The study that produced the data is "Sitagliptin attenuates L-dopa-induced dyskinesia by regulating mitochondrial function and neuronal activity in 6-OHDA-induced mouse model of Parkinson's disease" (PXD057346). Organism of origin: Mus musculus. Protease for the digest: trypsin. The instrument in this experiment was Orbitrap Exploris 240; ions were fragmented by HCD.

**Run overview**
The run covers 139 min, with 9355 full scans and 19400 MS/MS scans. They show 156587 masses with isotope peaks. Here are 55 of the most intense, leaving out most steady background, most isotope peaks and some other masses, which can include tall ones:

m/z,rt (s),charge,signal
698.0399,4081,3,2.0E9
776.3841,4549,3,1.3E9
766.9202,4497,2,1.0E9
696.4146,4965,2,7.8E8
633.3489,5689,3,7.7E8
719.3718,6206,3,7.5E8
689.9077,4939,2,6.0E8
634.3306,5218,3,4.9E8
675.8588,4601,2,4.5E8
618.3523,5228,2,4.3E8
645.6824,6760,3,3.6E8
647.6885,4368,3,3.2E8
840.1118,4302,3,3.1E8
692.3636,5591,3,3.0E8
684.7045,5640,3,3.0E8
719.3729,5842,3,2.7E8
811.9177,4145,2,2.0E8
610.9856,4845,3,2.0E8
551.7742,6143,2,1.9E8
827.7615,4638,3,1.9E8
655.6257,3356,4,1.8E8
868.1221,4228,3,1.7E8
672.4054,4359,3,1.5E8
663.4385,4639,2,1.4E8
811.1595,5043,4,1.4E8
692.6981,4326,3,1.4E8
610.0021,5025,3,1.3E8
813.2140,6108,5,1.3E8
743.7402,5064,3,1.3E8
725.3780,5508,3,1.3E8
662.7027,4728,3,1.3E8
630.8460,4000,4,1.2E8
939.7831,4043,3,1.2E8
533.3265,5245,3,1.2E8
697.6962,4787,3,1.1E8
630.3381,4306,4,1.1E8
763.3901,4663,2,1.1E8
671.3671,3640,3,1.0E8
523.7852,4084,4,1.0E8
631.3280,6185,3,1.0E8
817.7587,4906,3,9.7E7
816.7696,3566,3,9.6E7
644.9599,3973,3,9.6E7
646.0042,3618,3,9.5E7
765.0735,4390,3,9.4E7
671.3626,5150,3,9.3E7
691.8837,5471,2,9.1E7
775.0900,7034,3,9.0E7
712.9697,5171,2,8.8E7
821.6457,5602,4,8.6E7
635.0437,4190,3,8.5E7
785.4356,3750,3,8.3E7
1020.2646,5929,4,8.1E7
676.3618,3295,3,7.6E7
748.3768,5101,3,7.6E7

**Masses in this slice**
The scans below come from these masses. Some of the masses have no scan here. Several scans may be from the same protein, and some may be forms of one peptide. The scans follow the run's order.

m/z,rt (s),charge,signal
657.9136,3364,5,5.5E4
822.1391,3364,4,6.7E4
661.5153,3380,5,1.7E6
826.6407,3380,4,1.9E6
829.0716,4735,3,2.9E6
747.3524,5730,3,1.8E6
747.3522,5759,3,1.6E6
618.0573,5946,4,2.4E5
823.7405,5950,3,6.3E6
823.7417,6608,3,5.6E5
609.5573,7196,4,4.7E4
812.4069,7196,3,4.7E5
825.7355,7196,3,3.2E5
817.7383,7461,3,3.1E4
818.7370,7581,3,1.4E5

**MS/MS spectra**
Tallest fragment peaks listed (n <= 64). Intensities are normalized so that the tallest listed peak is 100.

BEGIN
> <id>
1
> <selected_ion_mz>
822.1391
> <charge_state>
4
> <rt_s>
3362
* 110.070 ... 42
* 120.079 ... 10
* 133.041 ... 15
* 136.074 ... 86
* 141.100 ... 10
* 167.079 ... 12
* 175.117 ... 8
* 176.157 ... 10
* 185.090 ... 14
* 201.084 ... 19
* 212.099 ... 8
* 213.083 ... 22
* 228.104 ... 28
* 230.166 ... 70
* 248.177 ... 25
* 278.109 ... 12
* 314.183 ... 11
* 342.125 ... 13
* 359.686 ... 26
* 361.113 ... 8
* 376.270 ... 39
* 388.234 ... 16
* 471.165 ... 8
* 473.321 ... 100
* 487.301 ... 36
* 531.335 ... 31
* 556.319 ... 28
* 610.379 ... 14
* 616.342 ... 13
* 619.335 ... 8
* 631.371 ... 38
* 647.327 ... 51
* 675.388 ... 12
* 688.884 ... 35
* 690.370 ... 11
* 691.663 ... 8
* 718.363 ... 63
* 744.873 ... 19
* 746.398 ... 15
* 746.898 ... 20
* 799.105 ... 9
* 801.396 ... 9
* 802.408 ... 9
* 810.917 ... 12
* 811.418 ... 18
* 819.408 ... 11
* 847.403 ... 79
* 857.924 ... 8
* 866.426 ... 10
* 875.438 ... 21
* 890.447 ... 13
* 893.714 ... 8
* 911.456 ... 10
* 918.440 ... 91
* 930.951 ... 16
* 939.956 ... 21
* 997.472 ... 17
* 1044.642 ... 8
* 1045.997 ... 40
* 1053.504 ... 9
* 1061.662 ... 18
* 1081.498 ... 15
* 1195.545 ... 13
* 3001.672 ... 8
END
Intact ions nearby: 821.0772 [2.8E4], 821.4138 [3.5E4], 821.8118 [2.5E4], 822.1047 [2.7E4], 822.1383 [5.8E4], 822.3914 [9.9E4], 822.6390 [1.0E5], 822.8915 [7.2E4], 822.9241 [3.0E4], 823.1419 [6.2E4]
Peak assignments: [(376.270, "y1 +K(tmt)"), (473.321, "y2 +P"), (610.379, "y3 +H"), (1061.662, "y7"), (531.335, "y7++"), (631.371, "y9++ +AE"), (688.884, "y10++ +D"), (746.398, "y11++ +D"), (810.917, "y12++ +E"), (875.438, "y13++ +E"), (939.956, "y14++ +E"), (997.472, "y15++ +D"), (1045.997, "y16++ +P"), (388.234, "b2 +(tmt)-AS"), (487.301, "b3 +V"), (647.327, "b4 +C(cam)"), (718.363, "b5 +A"), (847.403, "b6 +E"), (918.440, "b7 +A"), (1081.498, "b8 +Y"), (1195.545, "b9 +N"), (1044.642, "y7-NH3"), (802.408, "y12-NH3++"), (866.426, "y13-H2O++"), (930.951, "y14-H2O++"), (619.335, "a4"), (690.370, "a5"), (819.408, "a6"), (890.447, "a7"), (1053.504, "a8"), (185.090, "internal PD-CO"), (201.084, "internal AE"), (212.099, "internal NP"), (213.083, "internal PD"), (278.109, "internal YN"), (342.125, "internal PDE"), (361.113, "internal C(cam)AE"), (471.165, "internal PDEE"), (110.070, "immonium H"), (133.041, "immonium C(cam)"), (136.074, "immonium Y"), (230.166, "whole tag"), (746.898, "y11++ isotope"), (811.418, "y12++ isotope")]
Interpretation: (tmt)-ASVC(cam)AEAYNPDEEEDDAES(-h2o)RIIHPK(tmt) (85%)

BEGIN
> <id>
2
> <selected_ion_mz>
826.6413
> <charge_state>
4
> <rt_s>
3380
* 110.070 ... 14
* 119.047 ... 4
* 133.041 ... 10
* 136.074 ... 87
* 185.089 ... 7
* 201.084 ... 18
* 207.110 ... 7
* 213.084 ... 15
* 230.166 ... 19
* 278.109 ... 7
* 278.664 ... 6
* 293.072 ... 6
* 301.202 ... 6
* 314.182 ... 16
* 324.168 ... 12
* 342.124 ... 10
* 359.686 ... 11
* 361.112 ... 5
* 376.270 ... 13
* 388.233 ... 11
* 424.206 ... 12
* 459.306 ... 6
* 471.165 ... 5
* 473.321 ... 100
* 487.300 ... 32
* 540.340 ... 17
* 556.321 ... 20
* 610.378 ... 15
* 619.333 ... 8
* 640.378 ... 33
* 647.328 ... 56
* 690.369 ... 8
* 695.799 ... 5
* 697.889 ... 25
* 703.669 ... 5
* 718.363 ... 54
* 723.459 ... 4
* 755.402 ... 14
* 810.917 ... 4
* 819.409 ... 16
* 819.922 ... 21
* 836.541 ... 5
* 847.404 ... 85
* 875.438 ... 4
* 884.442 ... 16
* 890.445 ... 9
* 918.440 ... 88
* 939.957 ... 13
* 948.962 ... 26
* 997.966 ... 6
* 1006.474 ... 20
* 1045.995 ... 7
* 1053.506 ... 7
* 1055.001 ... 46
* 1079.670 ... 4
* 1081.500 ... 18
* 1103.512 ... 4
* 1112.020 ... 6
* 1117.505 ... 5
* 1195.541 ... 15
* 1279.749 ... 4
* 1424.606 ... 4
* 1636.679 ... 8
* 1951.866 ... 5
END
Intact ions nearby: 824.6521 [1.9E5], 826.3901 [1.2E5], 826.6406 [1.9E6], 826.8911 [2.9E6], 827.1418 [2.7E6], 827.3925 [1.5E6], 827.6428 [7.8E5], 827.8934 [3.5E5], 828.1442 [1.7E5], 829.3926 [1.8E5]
Compared with scan 1, the neutral mass is about 18.01 Da heavier. Shared peaks include scan 1's b5, b6, b7, b8, b9, y1, y2 and y3. Shifted by that mass, divided by the ion's charge: that scan's y7 to 1079.670, y7++ to 540.340, y9++ to 640.378, y10++ to 697.889, y11++ to 755.402.
Peak assignments: [(376.270, "y1 +K(tmt)"), (473.321, "y2 +P"), (610.378, "y3 +H"), (723.459, "y4 +I"), (836.541, "y5 +I"), (1079.670, "y7 +SR"), (540.340, "y7++"), (1279.749, "y9 +AE"), (640.378, "y9++"), (697.889, "y10++ +D"), (755.402, "y11++ +D"), (819.922, "y12++ +E"), (884.442, "y13++ +E"), (948.962, "y14++ +E"), (1006.474, "y15++ +D"), (1055.001, "y16++ +P"), (703.669, "y16+++"), (1112.020, "y17++ +N"), (301.202, "b1 +(tmt)-A"), (388.233, "b2 +S"), (487.300, "b3 +V"), (647.328, "b4 +C(cam)"), (718.363, "b5 +A"), (847.404, "b6 +E"), (918.440, "b7 +A"), (1081.500, "b8 +Y"), (1195.541, "b9 +N"), (810.917, "y12-H2O++"), (875.438, "y13-H2O++"), (939.957, "y14-H2O++"), (997.966, "y15-NH3++"), (1045.995, "y16-H2O++"), (1103.512, "y17-NH3++"), (459.306, "a3"), (619.333, "a4"), (690.369, "a5"), (819.409, "a6"), (890.445, "a7"), (1053.506, "a8"), (185.089, "internal PD-CO"), (201.084, "internal AE"), (213.084, "internal PD"), (278.109, "internal YN"), (342.124, "internal PDE"), (361.112, "internal C(cam)AE"), (471.165, "internal PDEE"), (110.070, "immonium H"), (133.041, "immonium C(cam)"), (136.074, "immonium Y"), (230.166, "whole tag")]
Interpretation: (tmt)-ASVC(cam)AEAYNPDEEEDDAESRIIHPK(tmt) (99%)

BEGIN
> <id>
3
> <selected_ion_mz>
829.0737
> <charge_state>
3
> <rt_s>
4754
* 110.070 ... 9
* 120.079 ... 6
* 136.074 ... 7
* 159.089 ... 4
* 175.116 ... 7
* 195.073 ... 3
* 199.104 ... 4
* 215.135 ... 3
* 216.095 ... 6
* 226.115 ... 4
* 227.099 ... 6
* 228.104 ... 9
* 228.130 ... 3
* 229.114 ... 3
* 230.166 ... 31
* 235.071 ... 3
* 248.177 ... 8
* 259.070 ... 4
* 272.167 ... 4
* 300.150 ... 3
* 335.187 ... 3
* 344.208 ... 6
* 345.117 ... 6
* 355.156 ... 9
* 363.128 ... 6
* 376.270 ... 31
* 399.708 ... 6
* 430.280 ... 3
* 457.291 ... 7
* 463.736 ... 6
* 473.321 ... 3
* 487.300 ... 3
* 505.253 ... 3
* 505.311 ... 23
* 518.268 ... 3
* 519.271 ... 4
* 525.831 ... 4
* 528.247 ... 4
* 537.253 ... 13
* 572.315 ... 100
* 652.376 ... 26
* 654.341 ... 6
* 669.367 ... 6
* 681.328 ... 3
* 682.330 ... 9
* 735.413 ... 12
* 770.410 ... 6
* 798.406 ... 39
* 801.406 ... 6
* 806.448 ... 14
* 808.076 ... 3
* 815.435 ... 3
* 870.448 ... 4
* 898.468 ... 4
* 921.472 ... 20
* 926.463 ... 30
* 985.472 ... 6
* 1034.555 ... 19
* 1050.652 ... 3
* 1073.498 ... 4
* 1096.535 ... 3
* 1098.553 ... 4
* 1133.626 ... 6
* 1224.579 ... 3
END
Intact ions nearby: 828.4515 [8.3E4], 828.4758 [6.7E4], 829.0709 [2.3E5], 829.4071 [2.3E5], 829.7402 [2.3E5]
Peak assignments: [(376.270, "y1 +K(tmt)"), (505.311, "y2 +E"), (652.376, "y3 +F"), (870.448, "y5 +AM(ox)"), (985.472, "y6 +D"), (1098.553, "y7 +L"), (344.208, "b1 +(tmt)-N"), (457.291, "b2 +L"), (572.315, "b3 +D"), (669.367, "b4 +P"), (798.406, "b5 +E"), (926.463, "b6 +Q"), (1073.498, "b7 +M(ox)"), (487.300, "y2-H2O"), (735.413, "y4-CH4SO"), (806.448, "y5-CH4SO"), (921.472, "y6-CH4SO"), (1034.555, "y7-CH4SO"), (1133.626, "y8-CH4SO"), (654.341, "y9-H2O++"), (1096.535, "b8-CH4SO"), (1224.579, "b9-CH4SO"), (770.410, "a5"), (898.468, "a6"), (199.104, "internal PE-CO"), (216.095, "internal SQ"), (227.099, "internal PE"), (228.130, "internal QV"), (229.114, "internal LD"), (235.071, "internal M(ox)S"), (300.150, "internal LDA"), (345.117, "internal QM(ox)S-H2O"), (355.156, "internal PEQ"), (363.128, "internal QM(ox)S"), (120.079, "immonium F"), (230.166, "whole tag")]
Interpretation: (tmt)-NLDPEQM(ox)SQVLDAM(ox)FEK(tmt) (99%)

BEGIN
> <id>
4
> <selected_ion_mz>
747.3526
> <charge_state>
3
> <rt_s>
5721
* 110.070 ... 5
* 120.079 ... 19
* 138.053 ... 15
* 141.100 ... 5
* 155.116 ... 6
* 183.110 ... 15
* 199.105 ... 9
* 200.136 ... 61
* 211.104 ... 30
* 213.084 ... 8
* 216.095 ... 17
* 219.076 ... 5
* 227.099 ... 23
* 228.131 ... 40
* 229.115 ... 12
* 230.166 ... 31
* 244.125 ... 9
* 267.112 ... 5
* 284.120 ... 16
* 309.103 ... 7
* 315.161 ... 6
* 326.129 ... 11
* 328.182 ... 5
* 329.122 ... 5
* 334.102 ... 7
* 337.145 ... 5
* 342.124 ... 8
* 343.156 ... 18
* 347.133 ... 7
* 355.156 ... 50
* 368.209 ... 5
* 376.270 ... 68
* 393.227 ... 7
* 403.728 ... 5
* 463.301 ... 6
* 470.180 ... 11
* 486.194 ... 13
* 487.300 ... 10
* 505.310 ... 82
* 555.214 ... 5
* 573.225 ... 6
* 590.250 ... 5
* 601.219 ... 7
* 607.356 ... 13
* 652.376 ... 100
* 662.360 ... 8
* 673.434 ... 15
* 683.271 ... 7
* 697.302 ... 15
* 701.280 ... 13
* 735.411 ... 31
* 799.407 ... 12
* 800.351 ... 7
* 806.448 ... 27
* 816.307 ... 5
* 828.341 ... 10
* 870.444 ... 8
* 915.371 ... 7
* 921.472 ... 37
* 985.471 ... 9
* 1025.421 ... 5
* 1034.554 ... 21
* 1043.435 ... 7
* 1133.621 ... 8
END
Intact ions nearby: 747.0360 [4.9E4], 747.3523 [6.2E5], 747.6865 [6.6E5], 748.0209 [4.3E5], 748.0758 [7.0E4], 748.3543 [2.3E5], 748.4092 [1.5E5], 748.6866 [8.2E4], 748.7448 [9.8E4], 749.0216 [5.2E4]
Compared with scan 3, the neutral mass is about 245.16 Da lighter. The peaks in common include that scan's y1, y2, y3, y5 and y6. Moved by the same mass: scan 3's b7 to 828.341.
Peak assignments: [(376.270, "y1 +K(tmt)"), (505.310, "y2 +E"), (652.376, "y3 +F"), (799.407, "y4 +M(ox)"), (870.444, "y5 +A"), (985.471, "y6 +D"), (228.131, "b2 +NL"), (343.156, "b3 +D"), (697.302, "b6 +PEQ"), (828.341, "b7 +M"), (915.371, "b8 +S"), (1043.435, "b9 +Q"), (487.300, "y2-H2O"), (735.411, "y4-CH4SO"), (806.448, "y5-CH4SO"), (921.472, "y6-CH4SO"), (1034.554, "y7-CH4SO"), (1133.621, "y8-CH4SO"), (211.104, "b2-NH3"), (326.129, "b3-NH3"), (1025.421, "b9-H2O"), (200.136, "a2"), (315.161, "a3"), (800.351, "a7"), (199.105, "internal PE-CO"), (213.084, "internal DP"), (216.095, "internal SQ"), (219.076, "internal MS"), (227.099, "internal PE"), (229.115, "internal LD"), (328.182, "internal VLD"), (329.122, "internal QMS-H2O"), (334.102, "internal DAM(ox)"), (337.145, "internal PEQ-H2O"), (342.124, "internal DPE"), (347.133, "internal QMS"), (355.156, "internal PEQ"), (470.180, "internal DPEQ"), (486.194, "internal PEQM"), (573.225, "internal PEQMS"), (701.280, "internal PEQMSQ"), (120.079, "immonium F"), (230.166, "whole tag")]
Interpretation: NLDPEQMSQVLDAM(ox)FEK(tmt) (99%)

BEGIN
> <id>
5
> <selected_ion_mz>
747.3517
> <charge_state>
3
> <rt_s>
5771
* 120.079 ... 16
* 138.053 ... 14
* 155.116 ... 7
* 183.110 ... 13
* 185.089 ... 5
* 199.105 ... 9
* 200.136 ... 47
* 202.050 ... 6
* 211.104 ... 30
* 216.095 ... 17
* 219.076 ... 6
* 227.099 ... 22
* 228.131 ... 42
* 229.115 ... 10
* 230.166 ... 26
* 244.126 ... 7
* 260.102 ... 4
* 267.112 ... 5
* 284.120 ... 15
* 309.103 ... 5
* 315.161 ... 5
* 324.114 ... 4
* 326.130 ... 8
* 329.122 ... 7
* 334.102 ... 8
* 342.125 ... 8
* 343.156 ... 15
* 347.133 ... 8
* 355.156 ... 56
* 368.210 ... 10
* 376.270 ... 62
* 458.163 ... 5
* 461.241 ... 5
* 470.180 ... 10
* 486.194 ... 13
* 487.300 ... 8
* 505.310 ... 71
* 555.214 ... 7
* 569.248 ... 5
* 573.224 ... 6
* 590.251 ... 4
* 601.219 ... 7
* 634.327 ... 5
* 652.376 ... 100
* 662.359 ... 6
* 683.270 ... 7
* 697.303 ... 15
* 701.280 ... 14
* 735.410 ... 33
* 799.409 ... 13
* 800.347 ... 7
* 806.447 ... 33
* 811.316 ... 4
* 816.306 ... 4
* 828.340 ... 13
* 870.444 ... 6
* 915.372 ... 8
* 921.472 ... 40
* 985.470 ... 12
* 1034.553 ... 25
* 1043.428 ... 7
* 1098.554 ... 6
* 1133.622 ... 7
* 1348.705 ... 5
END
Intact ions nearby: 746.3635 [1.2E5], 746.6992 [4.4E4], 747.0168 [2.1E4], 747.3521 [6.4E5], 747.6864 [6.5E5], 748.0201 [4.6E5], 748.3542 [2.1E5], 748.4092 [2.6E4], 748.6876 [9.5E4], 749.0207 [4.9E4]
Same precursor as scan 4. Shared peaks include that scan's b8, b9, y1, y2, y3, y4, y5 and y6.
Peak assignments: [(376.270, "y1 +K(tmt)"), (505.310, "y2 +E"), (652.376, "y3 +F"), (799.409, "y4 +M(ox)"), (870.444, "y5 +A"), (985.470, "y6 +D"), (1098.554, "y7 +L"), (228.131, "b2 +NL"), (343.156, "b3 +D"), (569.248, "b5 +PE"), (697.303, "b6 +Q"), (828.340, "b7 +M"), (915.372, "b8 +S"), (1043.428, "b9 +Q"), (487.300, "y2-H2O"), (735.410, "y4-CH4SO"), (806.447, "y5-CH4SO"), (921.472, "y6-CH4SO"), (1034.553, "y7-CH4SO"), (1133.622, "y8-CH4SO"), (1348.705, "y10-CH4SO"), (211.104, "b2-NH3"), (326.130, "b3-NH3"), (811.316, "b7-NH3"), (200.136, "a2"), (315.161, "a3"), (800.347, "a7"), (199.105, "internal PE-CO"), (216.095, "internal SQ"), (219.076, "internal MS"), (227.099, "internal PE"), (229.115, "internal LD"), (260.102, "internal QM"), (324.114, "internal DPE-H2O"), (329.122, "internal QMS-H2O"), (334.102, "internal DAM(ox)"), (342.125, "internal DPE"), (347.133, "internal QMS"), (355.156, "internal PEQ"), (470.180, "internal DPEQ"), (486.194, "internal PEQM"), (573.224, "internal PEQMS"), (701.280, "internal PEQMSQ"), (120.079, "immonium F"), (230.166, "whole tag")]
Interpretation: NLDPEQMSQVLDAM(ox)FEK(tmt) (99%)

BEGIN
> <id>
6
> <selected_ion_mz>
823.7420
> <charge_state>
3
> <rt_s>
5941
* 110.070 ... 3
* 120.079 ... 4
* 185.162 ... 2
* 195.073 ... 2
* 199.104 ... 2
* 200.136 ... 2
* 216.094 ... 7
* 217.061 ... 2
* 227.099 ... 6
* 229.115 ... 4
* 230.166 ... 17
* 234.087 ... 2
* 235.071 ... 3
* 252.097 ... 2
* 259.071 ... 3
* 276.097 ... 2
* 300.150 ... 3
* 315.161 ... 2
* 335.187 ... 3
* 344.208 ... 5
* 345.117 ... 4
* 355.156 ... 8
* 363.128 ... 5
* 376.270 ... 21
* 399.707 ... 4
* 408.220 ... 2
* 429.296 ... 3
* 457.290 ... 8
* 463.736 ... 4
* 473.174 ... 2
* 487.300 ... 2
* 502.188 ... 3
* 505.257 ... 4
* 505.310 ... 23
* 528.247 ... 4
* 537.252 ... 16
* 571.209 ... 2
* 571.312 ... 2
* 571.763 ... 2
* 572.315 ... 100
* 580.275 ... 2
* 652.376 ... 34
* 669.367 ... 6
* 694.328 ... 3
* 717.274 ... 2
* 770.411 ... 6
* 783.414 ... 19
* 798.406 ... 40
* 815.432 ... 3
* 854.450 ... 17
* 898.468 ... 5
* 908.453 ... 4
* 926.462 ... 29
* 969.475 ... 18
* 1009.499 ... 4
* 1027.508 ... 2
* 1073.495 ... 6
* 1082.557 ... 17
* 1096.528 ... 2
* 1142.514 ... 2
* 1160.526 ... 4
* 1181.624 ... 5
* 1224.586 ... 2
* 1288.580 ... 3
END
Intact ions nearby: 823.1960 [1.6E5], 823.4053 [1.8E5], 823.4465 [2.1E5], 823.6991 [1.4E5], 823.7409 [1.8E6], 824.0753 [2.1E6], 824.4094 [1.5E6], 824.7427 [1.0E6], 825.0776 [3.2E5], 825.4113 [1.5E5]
Compared with scan 3, the neutral mass is about 16.00 Da lighter. The peaks in common include scan 3's b3, b4, b5, b6, b7, y1, y2 and y3. Moved by the same mass: scan 3's y5 to 854.450, y6 to 969.475, y7 to 1082.557.
Peak assignments: [(376.270, "y1 +K(tmt)"), (505.310, "y2 +E"), (652.376, "y3 +F"), (783.414, "y4 +M"), (854.450, "y5 +A"), (969.475, "y6 +D"), (1082.557, "y7 +L"), (1181.624, "y8 +V"), (344.208, "b1 +(tmt)-N"), (457.290, "b2 +L"), (572.315, "b3 +D"), (669.367, "b4 +P"), (798.406, "b5 +E"), (926.462, "b6 +Q"), (1073.495, "b7 +M(ox)"), (1160.526, "b8 +S"), (1288.580, "b9 +Q"), (487.300, "y2-H2O"), (908.453, "b6-H2O"), (1009.499, "b7-CH4SO"), (1096.528, "b8-CH4SO"), (1142.514, "b8-H2O"), (1224.586, "b9-CH4SO"), (429.296, "a2"), (770.411, "a5"), (898.468, "a6"), (199.104, "internal PE-CO"), (216.094, "internal SQ"), (217.061, "internal M(ox)S-H2O"), (227.099, "internal PE"), (229.115, "internal LD"), (235.071, "internal M(ox)S"), (276.097, "internal QM(ox)"), (300.150, "internal LDA"), (315.161, "internal SQV"), (345.117, "internal QM(ox)S-H2O"), (355.156, "internal PEQ"), (363.128, "internal QM(ox)S"), (502.188, "internal PEQM(ox)"), (717.274, "internal PEQM(ox)SQ"), (120.079, "immonium F"), (230.166, "whole tag")]
Interpretation: (tmt)-NLDPEQM(ox)SQVLDAMFEK(tmt) (99%)

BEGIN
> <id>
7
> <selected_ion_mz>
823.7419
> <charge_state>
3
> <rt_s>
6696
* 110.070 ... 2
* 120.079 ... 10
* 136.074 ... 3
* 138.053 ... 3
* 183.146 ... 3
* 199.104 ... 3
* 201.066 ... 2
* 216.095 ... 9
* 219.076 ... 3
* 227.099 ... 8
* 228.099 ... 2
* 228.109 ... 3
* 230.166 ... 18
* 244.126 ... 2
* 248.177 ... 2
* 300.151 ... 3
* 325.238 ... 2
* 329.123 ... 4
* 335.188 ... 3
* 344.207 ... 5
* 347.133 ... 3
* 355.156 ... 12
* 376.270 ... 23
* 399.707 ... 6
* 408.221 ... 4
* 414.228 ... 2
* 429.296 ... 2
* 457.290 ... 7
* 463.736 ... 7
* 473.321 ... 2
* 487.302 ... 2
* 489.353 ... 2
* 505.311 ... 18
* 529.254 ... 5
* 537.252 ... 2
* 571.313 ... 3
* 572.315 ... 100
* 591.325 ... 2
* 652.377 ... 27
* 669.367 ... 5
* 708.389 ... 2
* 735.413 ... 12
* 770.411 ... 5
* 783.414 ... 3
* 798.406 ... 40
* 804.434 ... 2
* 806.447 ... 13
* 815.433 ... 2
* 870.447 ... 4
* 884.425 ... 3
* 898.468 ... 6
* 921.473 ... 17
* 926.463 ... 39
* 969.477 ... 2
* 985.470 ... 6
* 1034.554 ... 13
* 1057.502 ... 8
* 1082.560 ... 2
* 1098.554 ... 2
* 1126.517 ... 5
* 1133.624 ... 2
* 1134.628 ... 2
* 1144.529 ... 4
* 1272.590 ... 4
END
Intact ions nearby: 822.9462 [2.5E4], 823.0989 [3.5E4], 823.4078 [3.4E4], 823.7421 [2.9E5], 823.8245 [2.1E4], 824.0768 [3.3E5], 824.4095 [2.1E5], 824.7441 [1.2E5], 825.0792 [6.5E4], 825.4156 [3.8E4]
The same precursor as scan 6, but 13 min later. A modification may sit on another residue here, which would move the fragments between the two sites. Shared peaks include that scan's b2, b3, b4, b5, b6, y1, y2 and y3.
Peak assignments: [(376.270, "y1 +K(tmt)"), (505.311, "y2 +E"), (652.377, "y3 +F"), (870.447, "y5 +AM(ox)"), (985.470, "y6 +D"), (1098.554, "y7 +L"), (344.207, "b1 +(tmt)-N"), (457.290, "b2 +L"), (572.315, "b3 +D"), (669.367, "b4 +P"), (798.406, "b5 +E"), (926.463, "b6 +Q"), (1057.502, "b7 +M"), (1144.529, "b8 +S"), (1272.590, "b9 +Q"), (487.302, "y2-H2O"), (735.413, "y4-CH4SO"), (806.447, "y5-CH4SO"), (921.473, "y6-CH4SO"), (1034.554, "y7-CH4SO"), (1133.624, "y8-CH4SO"), (1126.517, "b8-H2O"), (429.296, "a2"), (770.411, "a5"), (898.468, "a6"), (199.104, "internal PE-CO"), (201.066, "internal MS-H2O"), (216.095, "internal SQ"), (219.076, "internal MS"), (227.099, "internal PE"), (300.151, "internal LDA"), (329.123, "internal QMS-H2O"), (347.133, "internal QMS"), (355.156, "internal PEQ"), (120.079, "immonium F"), (230.166, "whole tag"), (1134.628, "y8-CH4SO isotope")]
Interpretation: (tmt)-NLDPEQMSQVLDAM(ox)FEK(tmt) (99%)

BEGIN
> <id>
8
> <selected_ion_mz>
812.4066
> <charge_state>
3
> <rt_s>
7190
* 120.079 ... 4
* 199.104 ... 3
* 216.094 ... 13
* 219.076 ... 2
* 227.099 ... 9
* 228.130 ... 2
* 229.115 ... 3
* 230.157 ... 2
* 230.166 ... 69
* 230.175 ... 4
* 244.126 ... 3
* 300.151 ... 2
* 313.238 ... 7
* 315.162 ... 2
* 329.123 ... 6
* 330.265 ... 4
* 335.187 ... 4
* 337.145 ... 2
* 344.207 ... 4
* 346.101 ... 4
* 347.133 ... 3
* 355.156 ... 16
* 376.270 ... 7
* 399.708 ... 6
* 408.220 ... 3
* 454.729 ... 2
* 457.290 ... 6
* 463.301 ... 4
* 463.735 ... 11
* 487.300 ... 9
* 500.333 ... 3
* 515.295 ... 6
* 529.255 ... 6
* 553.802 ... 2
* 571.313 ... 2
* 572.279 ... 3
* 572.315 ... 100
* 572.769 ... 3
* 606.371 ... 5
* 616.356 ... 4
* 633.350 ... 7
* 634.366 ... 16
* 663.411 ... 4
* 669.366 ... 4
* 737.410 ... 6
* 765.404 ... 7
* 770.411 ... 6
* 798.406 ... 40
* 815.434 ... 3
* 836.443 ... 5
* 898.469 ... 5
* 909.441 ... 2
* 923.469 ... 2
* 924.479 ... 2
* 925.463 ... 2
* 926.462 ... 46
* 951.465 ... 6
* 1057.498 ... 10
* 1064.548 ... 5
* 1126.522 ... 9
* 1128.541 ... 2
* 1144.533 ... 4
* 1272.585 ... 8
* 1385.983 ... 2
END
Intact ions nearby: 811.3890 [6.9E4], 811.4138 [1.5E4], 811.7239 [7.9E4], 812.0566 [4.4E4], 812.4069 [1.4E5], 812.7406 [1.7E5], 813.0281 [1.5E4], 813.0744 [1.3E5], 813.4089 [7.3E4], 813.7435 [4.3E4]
Against scan 7, the neutral mass is about 34.01 Da lighter. Shared peaks include that scan's b3, b4, b5, b6, b7, b8, b9 and y1. Shifted by that mass: scan 7's y5 to 836.443, y6 to 951.465, y7 to 1064.548.
Peak assignments: [(376.270, "y1 +K(tmt)"), (487.300, "y2 +E(-h2o)"), (634.366, "y3 +F"), (765.404, "y4 +M"), (836.443, "y5 +A"), (951.465, "y6 +D"), (1064.548, "y7 +L"), (344.207, "b1 +(tmt)-N"), (457.290, "b2 +L"), (572.315, "b3 +D"), (669.366, "b4 +P"), (798.406, "b5 +E"), (926.462, "b6 +Q"), (1057.498, "b7 +M"), (1144.533, "b8 +S"), (1272.585, "b9 +Q"), (616.356, "y3-H2O"), (909.441, "b6-NH3"), (1126.522, "b8-H2O"), (770.411, "a5"), (898.469, "a6"), (199.104, "internal PE-CO"), (216.094, "internal SQ"), (219.076, "internal MS"), (227.099, "internal PE"), (228.130, "internal QV"), (229.115, "internal LD"), (300.151, "internal LDA"), (315.162, "internal SQV"), (329.123, "internal QMS-H2O"), (337.145, "internal PEQ-H2O"), (347.133, "internal QMS"), (355.156, "internal PEQ"), (120.079, "immonium F"), (230.166, "whole tag")]
Interpretation: (tmt)-NLDPEQMSQVLDAMFE(-h2o)K(tmt) (90%)

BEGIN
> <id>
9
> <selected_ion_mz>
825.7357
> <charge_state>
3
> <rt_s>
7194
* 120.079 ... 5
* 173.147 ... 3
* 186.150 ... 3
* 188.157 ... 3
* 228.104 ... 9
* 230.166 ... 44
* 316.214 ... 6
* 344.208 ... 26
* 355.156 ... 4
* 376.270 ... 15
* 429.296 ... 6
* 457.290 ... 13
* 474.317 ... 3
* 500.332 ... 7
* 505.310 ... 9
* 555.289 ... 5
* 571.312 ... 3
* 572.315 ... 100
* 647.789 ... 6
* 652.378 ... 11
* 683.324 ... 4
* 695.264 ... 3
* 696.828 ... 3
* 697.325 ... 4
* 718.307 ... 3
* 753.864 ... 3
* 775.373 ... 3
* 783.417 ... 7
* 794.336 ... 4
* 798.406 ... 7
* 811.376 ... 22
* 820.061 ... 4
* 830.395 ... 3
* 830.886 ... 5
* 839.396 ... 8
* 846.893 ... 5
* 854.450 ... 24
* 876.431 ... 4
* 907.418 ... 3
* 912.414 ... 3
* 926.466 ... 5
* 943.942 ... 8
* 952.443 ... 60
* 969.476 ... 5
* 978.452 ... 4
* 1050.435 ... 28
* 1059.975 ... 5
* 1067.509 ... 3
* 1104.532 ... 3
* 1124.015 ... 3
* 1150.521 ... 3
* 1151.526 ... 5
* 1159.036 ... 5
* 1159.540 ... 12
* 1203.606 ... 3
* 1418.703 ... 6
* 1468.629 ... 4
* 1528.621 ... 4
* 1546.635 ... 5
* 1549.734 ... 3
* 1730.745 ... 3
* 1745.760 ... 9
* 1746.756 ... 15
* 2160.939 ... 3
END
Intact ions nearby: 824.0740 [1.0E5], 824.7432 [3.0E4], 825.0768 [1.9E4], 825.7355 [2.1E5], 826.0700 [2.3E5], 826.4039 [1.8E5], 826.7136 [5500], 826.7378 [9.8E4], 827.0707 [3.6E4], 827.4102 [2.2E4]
Relative to scan 6, the neutral mass is about 5.98 Da heavier. The peaks in common include that scan's b3, b5, b6, y1, y2, y3, y4 and y5.
Peak assignments: [(376.270, "y1 +K(tmt)"), (505.310, "y2 +E"), (652.378, "y3 +F"), (783.417, "y4 +M"), (854.450, "y5 +A"), (1104.532, "y7 +LD(na)"), (1203.606, "y8 +V"), (1418.703, "y10 +SQ"), (1549.734, "y11 +M"), (775.373, "y11++"), (839.396, "y12++ +Q"), (952.443, "y14++ +PE"), (344.208, "b1 +(tmt)-N"), (457.290, "b2 +L"), (572.315, "b3 +D"), (798.406, "b5 +PE"), (926.466, "b6 +Q"), (830.395, "y12-H2O++"), (830.886, "y12-NH3++"), (555.289, "b3-NH3"), (316.214, "a1"), (429.296, "a2"), (820.061, "p-NH3+++"), (355.156, "internal PEQ"), (120.079, "immonium F"), (230.166, "whole tag")]
Interpretation: (tmt)-NLDPEQMSQVLDAMFEK(tmt) with a sodium ion in place of a proton (+21.982 Da); the site is not settled (90%)

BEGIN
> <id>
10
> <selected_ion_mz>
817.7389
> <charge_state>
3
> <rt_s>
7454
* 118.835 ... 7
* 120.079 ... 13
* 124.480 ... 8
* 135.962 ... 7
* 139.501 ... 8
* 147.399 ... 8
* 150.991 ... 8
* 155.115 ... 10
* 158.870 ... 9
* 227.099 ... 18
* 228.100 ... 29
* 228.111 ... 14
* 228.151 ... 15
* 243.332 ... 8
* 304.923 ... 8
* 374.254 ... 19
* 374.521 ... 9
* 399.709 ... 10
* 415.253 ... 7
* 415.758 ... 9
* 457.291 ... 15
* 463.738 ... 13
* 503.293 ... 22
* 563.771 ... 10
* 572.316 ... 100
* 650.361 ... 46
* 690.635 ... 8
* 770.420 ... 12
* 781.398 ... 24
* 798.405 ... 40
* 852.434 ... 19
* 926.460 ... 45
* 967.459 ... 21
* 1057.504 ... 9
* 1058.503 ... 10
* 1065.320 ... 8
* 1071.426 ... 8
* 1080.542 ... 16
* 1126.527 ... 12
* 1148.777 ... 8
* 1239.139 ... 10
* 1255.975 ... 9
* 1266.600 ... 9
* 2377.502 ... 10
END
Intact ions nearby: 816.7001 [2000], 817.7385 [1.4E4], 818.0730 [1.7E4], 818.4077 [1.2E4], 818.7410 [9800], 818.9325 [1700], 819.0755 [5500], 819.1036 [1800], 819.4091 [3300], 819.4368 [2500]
Compared with scan 8, the neutral mass is about 16.00 Da heavier. The peaks in common include scan 8's b2, b3, b5, b6 and b7. Shifted by that mass: that scan's y4 to 781.398, y5 to 852.434, y6 to 967.459, y7 to 1080.542.
Peak assignments: [(781.398, "y4"), (852.434, "y5 +A"), (967.459, "y6 +D"), (1080.542, "y7 +L"), (457.291, "b2 +(tmt)-NL"), (572.316, "b3 +D"), (798.405, "b5 +PE"), (926.460, "b6 +Q"), (1057.504, "b7 +M"), (1126.527, "b8-H2O"), (227.099, "internal PE"), (120.079, "immonium F"), (1058.503, "b7 isotope")]
Interpretation: (tmt)-NLDPEQMSQVLDAM(ox)FE(-h2o)K(tmt) (85%)

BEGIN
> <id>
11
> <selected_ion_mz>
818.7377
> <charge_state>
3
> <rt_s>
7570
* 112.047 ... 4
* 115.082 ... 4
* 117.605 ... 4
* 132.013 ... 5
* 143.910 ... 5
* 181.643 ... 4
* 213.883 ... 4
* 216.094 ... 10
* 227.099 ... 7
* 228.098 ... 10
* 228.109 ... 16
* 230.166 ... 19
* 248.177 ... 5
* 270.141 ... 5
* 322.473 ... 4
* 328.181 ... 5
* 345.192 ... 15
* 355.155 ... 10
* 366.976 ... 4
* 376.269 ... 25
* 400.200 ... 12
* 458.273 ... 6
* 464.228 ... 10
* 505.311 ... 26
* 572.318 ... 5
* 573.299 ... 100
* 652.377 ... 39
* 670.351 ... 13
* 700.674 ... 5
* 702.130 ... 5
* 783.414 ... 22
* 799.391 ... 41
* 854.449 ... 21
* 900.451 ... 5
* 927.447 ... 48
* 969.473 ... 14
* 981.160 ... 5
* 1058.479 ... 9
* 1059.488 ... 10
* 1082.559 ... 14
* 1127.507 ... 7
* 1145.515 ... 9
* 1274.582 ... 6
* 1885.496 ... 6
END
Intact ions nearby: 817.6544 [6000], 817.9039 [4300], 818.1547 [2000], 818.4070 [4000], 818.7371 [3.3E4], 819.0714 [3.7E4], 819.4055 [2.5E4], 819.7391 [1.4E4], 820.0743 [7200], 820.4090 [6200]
Relative to scan 7, the neutral mass is about 15.01 Da lighter. Recurring here: scan 7's y1, y2 and y3.
Peak assignments: [(376.269, "y1 +K(tmt)"), (505.311, "y2 +E"), (652.377, "y3 +F"), (783.414, "y4 +M"), (854.449, "y5 +A"), (969.473, "y6 +D"), (1082.559, "y7 +L"), (345.192, "b1 +(tmt)-N(deam)"), (458.273, "b2 +L"), (573.299, "b3 +D"), (670.351, "b4 +P"), (799.391, "b5 +E"), (927.447, "b6 +Q"), (1058.479, "b7 +M"), (1145.515, "b8 +S"), (1127.507, "b8-H2O"), (216.094, "internal SQ"), (227.099, "internal PE"), (328.181, "internal VLD"), (355.155, "internal PEQ"), (230.166, "whole tag"), (1059.488, "b7 isotope")]
Interpretation: (tmt)-N(deam)LDPEQMSQVLDAMFEK(tmt) (99%)

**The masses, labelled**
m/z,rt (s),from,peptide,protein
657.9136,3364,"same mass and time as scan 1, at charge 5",(tmt)-ASVC(cam)AEAYNPDEEEDDAES(-h2o)RIIHPK(tmt),Prkar2b
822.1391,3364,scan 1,(tmt)-ASVC(cam)AEAYNPDEEEDDAES(-h2o)RIIHPK(tmt),Prkar2b
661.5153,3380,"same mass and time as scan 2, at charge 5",(tmt)-ASVC(cam)AEAYNPDEEEDDAESRIIHPK(tmt),Prkar2b
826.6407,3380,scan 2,(tmt)-ASVC(cam)AEAYNPDEEEDDAESRIIHPK(tmt),Prkar2b
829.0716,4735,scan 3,(tmt)-NLDPEQM(ox)SQVLDAM(ox)FEK(tmt),Prkar2b
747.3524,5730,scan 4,NLDPEQMSQVLDAM(ox)FEK(tmt),Prkar2b
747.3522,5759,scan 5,NLDPEQMSQVLDAM(ox)FEK(tmt),Prkar2b
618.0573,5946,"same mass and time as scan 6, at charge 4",(tmt)-NLDPEQM(ox)SQVLDAMFEK(tmt),Prkar2b
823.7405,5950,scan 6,(tmt)-NLDPEQM(ox)SQVLDAMFEK(tmt),Prkar2b
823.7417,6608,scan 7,(tmt)-NLDPEQMSQVLDAM(ox)FEK(tmt),Prkar2b
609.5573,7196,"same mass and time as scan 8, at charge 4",(tmt)-NLDPEQMSQVLDAMFE(-h2o)K(tmt),Prkar2b
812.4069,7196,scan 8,(tmt)-NLDPEQMSQVLDAMFE(-h2o)K(tmt),Prkar2b
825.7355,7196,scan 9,(tmt)-NLDPEQMSQVLDAMFEK(tmt) with a sodium ion in place of a proton (+21.982 Da) (unlocalised),Prkar2b
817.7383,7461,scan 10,(tmt)-NLDPEQMSQVLDAM(ox)FE(-h2o)K(tmt),Prkar2b
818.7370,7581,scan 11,(tmt)-N(deam)LDPEQMSQVLDAMFEK(tmt),Prkar2b

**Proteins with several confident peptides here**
- Scans 1, 2, 3, 4, 5, 6, 7, 8, 9, 10 and 11: 2 peptides of cAMP-dependent protein kinase type II-beta regulatory subunit (Prkar2b, P31324). These scans cover residues 111-135 and 155-171 of its 416 residues.